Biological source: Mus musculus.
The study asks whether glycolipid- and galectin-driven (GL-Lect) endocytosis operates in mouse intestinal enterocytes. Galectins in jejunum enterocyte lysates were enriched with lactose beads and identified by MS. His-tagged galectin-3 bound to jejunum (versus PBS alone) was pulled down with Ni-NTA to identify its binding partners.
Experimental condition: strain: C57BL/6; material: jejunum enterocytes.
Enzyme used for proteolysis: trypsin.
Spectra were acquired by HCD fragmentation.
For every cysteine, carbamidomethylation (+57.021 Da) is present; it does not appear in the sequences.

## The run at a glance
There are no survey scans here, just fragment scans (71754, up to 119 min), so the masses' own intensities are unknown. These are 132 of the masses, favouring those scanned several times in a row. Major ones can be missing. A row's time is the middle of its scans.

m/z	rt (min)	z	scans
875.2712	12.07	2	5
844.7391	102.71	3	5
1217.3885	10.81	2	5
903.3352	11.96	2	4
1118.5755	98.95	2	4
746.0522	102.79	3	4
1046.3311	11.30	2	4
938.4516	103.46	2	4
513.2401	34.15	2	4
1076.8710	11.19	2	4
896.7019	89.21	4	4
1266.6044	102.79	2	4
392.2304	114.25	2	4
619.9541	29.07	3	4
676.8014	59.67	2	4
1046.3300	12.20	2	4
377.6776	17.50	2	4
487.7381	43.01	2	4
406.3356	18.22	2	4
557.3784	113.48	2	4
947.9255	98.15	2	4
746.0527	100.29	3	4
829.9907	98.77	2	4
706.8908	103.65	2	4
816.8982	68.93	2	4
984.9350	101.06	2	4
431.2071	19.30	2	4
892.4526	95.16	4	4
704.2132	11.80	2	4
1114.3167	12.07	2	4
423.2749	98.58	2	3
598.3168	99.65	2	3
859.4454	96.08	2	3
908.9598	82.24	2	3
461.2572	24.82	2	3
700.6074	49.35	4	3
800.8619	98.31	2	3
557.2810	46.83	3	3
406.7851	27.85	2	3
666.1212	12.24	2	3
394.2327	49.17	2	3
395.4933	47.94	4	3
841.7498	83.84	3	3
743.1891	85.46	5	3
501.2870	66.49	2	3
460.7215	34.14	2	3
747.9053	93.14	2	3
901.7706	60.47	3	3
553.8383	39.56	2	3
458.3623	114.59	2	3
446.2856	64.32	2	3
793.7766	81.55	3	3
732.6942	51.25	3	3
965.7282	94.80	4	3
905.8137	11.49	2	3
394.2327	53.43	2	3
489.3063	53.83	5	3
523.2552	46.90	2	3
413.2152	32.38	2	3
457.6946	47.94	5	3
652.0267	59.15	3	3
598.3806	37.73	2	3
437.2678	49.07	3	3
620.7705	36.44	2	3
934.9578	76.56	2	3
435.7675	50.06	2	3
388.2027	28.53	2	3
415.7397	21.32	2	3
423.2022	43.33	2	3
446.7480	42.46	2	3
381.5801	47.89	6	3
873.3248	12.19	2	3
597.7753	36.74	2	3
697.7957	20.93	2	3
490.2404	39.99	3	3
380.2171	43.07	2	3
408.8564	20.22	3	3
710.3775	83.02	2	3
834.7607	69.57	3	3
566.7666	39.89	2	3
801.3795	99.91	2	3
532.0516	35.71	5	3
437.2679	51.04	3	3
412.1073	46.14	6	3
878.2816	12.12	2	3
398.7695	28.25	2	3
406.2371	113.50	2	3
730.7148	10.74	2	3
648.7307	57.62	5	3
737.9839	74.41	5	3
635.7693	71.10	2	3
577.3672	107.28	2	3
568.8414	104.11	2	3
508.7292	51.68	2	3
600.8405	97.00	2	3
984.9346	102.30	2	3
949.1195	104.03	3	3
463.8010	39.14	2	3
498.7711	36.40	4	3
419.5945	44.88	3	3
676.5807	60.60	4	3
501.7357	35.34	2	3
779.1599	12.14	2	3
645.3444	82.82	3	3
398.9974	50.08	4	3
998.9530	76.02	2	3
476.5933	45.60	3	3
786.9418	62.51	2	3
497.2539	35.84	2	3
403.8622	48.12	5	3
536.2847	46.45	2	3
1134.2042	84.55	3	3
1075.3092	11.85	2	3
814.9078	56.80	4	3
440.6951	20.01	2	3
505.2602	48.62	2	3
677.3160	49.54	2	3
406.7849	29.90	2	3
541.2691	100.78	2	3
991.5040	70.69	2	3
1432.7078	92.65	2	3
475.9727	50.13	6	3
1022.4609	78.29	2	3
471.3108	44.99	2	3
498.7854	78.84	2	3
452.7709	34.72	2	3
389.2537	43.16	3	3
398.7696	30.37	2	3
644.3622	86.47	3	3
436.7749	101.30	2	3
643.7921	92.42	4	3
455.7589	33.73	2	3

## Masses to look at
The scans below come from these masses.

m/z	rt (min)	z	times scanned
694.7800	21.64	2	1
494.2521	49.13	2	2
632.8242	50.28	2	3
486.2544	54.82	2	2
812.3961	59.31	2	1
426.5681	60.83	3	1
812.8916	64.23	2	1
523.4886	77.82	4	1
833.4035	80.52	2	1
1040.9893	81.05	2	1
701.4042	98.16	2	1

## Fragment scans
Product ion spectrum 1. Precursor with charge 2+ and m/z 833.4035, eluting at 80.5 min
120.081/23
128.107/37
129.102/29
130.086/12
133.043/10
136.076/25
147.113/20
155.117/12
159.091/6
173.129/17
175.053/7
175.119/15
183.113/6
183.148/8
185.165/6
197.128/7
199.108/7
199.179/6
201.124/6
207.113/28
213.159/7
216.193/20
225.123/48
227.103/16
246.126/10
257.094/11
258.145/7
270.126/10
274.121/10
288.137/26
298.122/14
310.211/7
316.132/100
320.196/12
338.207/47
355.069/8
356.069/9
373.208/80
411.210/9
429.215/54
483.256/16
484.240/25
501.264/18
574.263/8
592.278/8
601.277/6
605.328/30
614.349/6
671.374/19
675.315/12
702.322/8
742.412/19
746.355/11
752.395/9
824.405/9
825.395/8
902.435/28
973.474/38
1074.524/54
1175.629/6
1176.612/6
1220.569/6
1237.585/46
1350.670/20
Matched peaks: 147.113 (y1), 373.208 (y3), 501.264 (y4), 614.349 (y5), 671.374 (y6), 742.412 (y7), 902.435 (y8), 973.474 (y9), 1074.524 (y10), 1237.585 (y11), 1350.670 (y12), 316.132 (b2), 429.215 (b3), 592.278 (b4), 129.102 (y1-H2O), 130.086 (y1-NH3), 258.145 (y2-H2O), 483.256 (y4-H2O), 484.240 (y4-NH3), 1220.569 (y11-NH3), 298.122 (b2-H2O), 411.210 (b3-H2O), 574.263 (b4-H2O), 675.315 (b5-H2O), 746.355 (b6-H2O), 128.107 (a1), 288.137 (a2), 199.108 (internal PE-CO), 227.103 (internal PE), 246.126 (internal CL-CO), 274.121 (internal CL), 133.043 (C(cam) immonium), 136.076 (Y immonium)
Rank 1: (+42.01)-LCLYTACAGIQPEK (prob. 0.85)

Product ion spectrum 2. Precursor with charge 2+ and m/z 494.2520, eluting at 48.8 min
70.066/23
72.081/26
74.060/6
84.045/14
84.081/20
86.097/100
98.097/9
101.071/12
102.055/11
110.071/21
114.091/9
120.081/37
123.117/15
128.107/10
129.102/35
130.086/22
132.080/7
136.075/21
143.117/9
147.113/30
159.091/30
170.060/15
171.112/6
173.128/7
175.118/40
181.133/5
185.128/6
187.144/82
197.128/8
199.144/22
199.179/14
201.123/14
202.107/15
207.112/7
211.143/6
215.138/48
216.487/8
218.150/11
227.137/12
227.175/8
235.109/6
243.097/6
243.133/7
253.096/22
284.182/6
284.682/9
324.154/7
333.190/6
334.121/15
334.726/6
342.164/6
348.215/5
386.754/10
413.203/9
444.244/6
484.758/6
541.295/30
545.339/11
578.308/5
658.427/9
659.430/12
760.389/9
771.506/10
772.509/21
Matched peaks: 147.113 (y1), 218.150 (y2), 444.244 (y4), 541.295 (y5), 334.121 (b2), 129.102 (y1-H2O), 130.086 (y1-NH3), 201.123 (y2-NH3), 324.154 (internal PPE), 70.066 (P immonium), 84.045 (E-H2O immonium), 84.081 (K-NH3 immonium), 86.097 (L/I immonium), 102.055 (E immonium), 159.091 (W immonium)
Rank 1: WM(+15.99)IPPEAK (prob. 0.99)

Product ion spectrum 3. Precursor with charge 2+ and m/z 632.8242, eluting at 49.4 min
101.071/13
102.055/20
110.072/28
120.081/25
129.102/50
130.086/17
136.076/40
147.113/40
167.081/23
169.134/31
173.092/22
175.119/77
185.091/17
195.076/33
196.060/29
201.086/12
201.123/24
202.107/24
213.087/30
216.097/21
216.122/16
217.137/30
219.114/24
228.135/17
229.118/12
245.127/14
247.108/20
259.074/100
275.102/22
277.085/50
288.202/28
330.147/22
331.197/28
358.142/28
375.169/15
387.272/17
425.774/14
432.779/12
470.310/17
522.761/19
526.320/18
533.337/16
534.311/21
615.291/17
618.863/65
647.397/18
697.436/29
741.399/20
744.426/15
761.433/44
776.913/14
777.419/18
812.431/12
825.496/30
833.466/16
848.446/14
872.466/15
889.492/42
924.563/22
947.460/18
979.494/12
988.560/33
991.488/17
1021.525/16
Matched peaks: 175.119 (y1), 288.202 (y2), 387.272 (y3), 534.311 (y4), 647.397 (y5), 761.433 (y6), 889.492 (y7), 988.560 (y8), 277.085 (b2), 470.310 (y4-CH4SO), 697.436 (y6-CH4SO), 825.496 (y7-CH4SO), 872.466 (y7-NH3), 924.563 (y8-CH4SO), 213.087 (b2-CH4SO), 259.074 (b2-H2O), 358.142 (b3-H2O), 102.055 (a1), 375.169 (internal M(+15.99)VQ), 101.071 (Q immonium)
Rank 1: EM(+15.99)VQNLM(+15.99)VLR (prob. 0.99)

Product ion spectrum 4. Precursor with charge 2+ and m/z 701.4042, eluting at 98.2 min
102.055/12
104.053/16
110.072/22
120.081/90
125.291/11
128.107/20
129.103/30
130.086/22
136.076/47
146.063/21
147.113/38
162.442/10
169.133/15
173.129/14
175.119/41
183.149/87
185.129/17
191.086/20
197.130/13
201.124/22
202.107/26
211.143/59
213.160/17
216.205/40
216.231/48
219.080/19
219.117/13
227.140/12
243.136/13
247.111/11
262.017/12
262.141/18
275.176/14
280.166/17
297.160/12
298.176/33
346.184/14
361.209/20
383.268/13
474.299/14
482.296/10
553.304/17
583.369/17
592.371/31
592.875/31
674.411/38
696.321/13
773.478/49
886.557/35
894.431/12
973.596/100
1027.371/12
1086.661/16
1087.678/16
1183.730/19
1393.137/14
Matched peaks: 147.113 (y1), 262.141 (y2), 361.209 (y3), 474.299 (y4), 674.411 (y6), 773.478 (y7), 886.557 (y8), 973.596 (y9), 1183.730 (y11), 592.371 (y11++), 219.080 (b2), 129.103 (y1-H2O), 130.086 (y1-NH3), 583.369 (y11-H2O++), 191.086 (a2), 280.166 (internal SPL-H2O), 298.176 (internal SPL), 104.053 (M immonium), 592.875 (y11++ M+1)
Rank 1: MSPLSIVTVLVDK (prob. 0.99)

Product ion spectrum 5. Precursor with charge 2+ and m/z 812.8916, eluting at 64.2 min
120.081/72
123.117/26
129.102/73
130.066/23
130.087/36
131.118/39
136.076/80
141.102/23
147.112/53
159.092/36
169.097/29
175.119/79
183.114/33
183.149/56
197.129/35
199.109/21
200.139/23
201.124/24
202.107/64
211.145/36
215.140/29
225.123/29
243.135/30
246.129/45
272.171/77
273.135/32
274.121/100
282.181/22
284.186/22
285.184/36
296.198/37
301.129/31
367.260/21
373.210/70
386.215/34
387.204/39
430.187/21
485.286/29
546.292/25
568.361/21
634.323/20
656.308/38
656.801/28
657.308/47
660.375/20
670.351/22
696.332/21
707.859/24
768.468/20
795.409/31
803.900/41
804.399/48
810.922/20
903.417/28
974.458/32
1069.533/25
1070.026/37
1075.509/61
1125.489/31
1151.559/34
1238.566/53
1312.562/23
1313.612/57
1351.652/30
Matched peaks: 147.112 (y1), 373.210 (y3), 903.417 (y8), 974.458 (y9), 1075.509 (y10), 1238.566 (y11), 1351.652 (y12), 274.121 (b2), 387.204 (b3), 129.102 (y1-H2O), 130.087 (y1-NH3), 246.129 (a2), 136.076 (Y immonium)
Rank 1: LCLYTACAGIQ(+0.98)PEK (prob. 0.95)

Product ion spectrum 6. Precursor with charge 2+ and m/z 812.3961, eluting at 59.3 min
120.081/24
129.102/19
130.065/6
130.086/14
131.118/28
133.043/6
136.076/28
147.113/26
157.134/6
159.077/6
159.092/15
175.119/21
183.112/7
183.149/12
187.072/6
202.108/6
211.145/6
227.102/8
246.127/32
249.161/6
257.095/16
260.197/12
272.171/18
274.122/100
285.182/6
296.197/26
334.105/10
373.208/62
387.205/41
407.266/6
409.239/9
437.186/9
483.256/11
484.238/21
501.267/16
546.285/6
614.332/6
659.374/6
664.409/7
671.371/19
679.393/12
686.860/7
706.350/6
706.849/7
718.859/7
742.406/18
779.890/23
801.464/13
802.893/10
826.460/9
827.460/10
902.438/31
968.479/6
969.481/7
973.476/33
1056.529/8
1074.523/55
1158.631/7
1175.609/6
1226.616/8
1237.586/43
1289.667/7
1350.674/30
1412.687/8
Relative to scan 5, this peptide measures about 0.99 Da lighter. The peaks in common include that scan's b2, b3, y1 and y3. Moved by the same mass: that scan's y8 to 902.438, y9 to 973.476, y10 to 1074.523, y11 to 1237.586, y12 to 1350.674.
Matched peaks: 147.113 (y1), 373.208 (y3), 501.267 (y4), 671.371 (y6), 742.406 (y7), 902.438 (y8), 973.476 (y9), 1074.523 (y10), 1237.586 (y11), 1350.674 (y12), 274.122 (b2), 387.205 (b3), 129.102 (y1-H2O), 130.086 (y1-NH3), 483.256 (y4-H2O), 484.238 (y4-NH3), 246.127 (a2), 227.102 (internal PE), 437.186 (internal CLY), 133.043 (C(cam) immonium), 136.076 (Y immonium)
Rank 1: LCLYTACAGIQPEK (prob. 0.99)

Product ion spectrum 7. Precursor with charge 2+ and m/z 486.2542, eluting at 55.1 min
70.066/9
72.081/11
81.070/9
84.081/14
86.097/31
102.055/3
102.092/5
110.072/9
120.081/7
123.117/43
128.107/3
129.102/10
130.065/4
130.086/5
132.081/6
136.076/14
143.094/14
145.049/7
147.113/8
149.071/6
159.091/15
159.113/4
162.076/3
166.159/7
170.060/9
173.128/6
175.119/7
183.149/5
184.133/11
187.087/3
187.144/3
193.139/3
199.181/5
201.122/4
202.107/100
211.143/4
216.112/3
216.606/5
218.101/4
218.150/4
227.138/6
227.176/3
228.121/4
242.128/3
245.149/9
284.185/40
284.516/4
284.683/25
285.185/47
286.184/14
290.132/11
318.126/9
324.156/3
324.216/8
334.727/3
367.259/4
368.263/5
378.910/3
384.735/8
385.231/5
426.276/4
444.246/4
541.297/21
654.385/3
Against scan 2, the neutral mass is about 16.00 Da lighter. The peaks in common include that scan's y1, y2, y4 and y5. Moved by the same mass: scan 2's b2 to 318.126.
Matched peaks: 147.113 (y1), 218.150 (y2), 444.246 (y4), 541.297 (y5), 654.385 (y6), 318.126 (b2), 129.102 (y1-H2O), 130.086 (y1-NH3), 201.122 (y2-NH3), 290.132 (a2), 70.066 (P immonium), 84.081 (K-NH3 immonium), 86.097 (L/I immonium), 102.055 (E immonium), 159.091 (W immonium)
Rank 1: WMIPPEAK (prob. 0.99)

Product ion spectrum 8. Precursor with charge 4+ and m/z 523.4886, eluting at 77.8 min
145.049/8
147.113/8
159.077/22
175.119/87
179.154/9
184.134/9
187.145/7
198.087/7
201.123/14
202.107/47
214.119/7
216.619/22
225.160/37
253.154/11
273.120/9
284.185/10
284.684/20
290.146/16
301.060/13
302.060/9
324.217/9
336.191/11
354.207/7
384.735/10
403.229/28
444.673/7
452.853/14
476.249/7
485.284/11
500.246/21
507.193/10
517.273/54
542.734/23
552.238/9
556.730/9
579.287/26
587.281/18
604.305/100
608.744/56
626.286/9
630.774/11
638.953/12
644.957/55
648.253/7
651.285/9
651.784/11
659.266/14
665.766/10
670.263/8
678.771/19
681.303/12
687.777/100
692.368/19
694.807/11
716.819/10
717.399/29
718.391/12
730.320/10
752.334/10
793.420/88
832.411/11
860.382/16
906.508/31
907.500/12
Matched peaks: 175.119 (y1), 290.146 (y2), 403.229 (y3), 517.273 (y4), 604.305 (y5), 630.774 (y11++), 681.303 (y12++), 716.819 (y13++), 752.334 (y14++), 860.382 (y16++), 159.077 (b2), 273.120 (b4), 500.246 (y4-NH3), 587.281 (y5-NH3), 198.087 (b3-H2O), 214.119 (internal GGV)
Rank 1: GTGGVDTAATGSVFDISNLDR and a calcium ion in place of two protons (+37.947 Da), position not fixed by the fragments (prob. 0.90)

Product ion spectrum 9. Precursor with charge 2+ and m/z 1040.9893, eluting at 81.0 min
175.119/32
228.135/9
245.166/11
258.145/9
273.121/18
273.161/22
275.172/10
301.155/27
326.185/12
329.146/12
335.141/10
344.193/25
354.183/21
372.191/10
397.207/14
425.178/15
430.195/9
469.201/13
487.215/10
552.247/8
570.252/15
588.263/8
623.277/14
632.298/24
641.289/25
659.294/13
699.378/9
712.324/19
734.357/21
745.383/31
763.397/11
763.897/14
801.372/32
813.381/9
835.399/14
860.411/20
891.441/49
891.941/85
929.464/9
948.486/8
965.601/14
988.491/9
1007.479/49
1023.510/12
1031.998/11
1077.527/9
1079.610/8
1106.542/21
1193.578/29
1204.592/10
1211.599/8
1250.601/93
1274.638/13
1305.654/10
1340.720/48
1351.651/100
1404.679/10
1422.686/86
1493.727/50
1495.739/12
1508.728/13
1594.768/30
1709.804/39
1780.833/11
Matched peaks: 175.119 (y1), 632.298 (y5), 745.383 (y6), 860.411 (y7), 1007.479 (y8), 1106.542 (y9), 1193.578 (y10), 1250.601 (y11), 1351.651 (y12), 1422.686 (y13), 1493.727 (y14), 1594.768 (y15), 1709.804 (y16), 273.121 (b4), 372.191 (b5), 487.215 (b6), 588.263 (b7), 659.294 (b8), 1404.679 (y13-H2O), 469.201 (b6-H2O), 570.252 (b7-H2O), 641.289 (b8-H2O), 712.324 (b9-H2O), 813.381 (b10-H2O), 344.193 (a5), 1031.998 (parent-H2O++), 228.135 (internal NL), 329.146 (internal GGVD)
Rank 1: GTGGVDTAATGSVFDIS(+27.99)NLDR (prob. 0.85)

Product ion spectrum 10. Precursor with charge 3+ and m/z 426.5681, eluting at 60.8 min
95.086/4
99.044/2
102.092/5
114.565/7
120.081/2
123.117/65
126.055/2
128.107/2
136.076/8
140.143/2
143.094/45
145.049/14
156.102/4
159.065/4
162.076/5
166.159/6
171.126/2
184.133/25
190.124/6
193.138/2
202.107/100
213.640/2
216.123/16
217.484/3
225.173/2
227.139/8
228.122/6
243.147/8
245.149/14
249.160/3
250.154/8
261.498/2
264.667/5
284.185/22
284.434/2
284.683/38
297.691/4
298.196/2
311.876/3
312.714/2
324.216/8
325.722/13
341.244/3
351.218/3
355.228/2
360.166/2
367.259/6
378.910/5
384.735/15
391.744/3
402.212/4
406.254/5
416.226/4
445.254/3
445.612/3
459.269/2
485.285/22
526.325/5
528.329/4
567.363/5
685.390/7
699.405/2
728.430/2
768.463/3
Matched peaks: nothing assigned
Rank 1: unknown

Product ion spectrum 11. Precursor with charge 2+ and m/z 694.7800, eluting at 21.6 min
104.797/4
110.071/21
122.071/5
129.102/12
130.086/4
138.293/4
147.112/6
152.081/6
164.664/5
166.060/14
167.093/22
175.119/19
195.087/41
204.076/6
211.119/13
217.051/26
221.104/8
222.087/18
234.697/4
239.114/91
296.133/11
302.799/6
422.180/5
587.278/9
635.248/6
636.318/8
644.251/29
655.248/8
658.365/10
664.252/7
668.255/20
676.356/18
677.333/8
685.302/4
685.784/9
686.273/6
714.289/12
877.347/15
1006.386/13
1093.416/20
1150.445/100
Matched peaks: 175.119 (y1), 422.180 (y3), 714.289 (y5), 877.347 (y6), 1006.386 (y7), 1093.416 (y8), 1150.445 (y9), 644.251 (y10++), 239.114 (b2), 296.133 (b3), 635.248 (y10-H2O++), 221.104 (b2-H2O), 211.119 (a2), 685.784 (parent-H2O++), 686.273 (parent-NH3++), 167.093 (internal HG-CO), 195.087 (internal HG), 110.071 (H immonium)
Rank 1: THGSEYYECSR (prob. 0.99)

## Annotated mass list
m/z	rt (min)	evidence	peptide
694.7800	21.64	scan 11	THGSEYYECSR
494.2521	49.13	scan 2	WM(+15.99)IPPEAK
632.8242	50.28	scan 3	EM(+15.99)VQNLM(+15.99)VLR
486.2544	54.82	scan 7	WMIPPEAK
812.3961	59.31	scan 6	LCLYTACAGIQPEK
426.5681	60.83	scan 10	unlabelled
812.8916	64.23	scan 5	LCLYTACAGIQ(+0.98)PEK
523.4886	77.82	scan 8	GTGGVDTAATGSVFDISNLDR and a calcium ion in place of two protons (+37.947 Da), position not fixed by the fragments
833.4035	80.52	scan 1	(+42.01)-LCLYTACAGIQPEK
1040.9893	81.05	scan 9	GTGGVDTAATGSVFDIS(+27.99)NLDR
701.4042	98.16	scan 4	MSPLSIVTVLVDK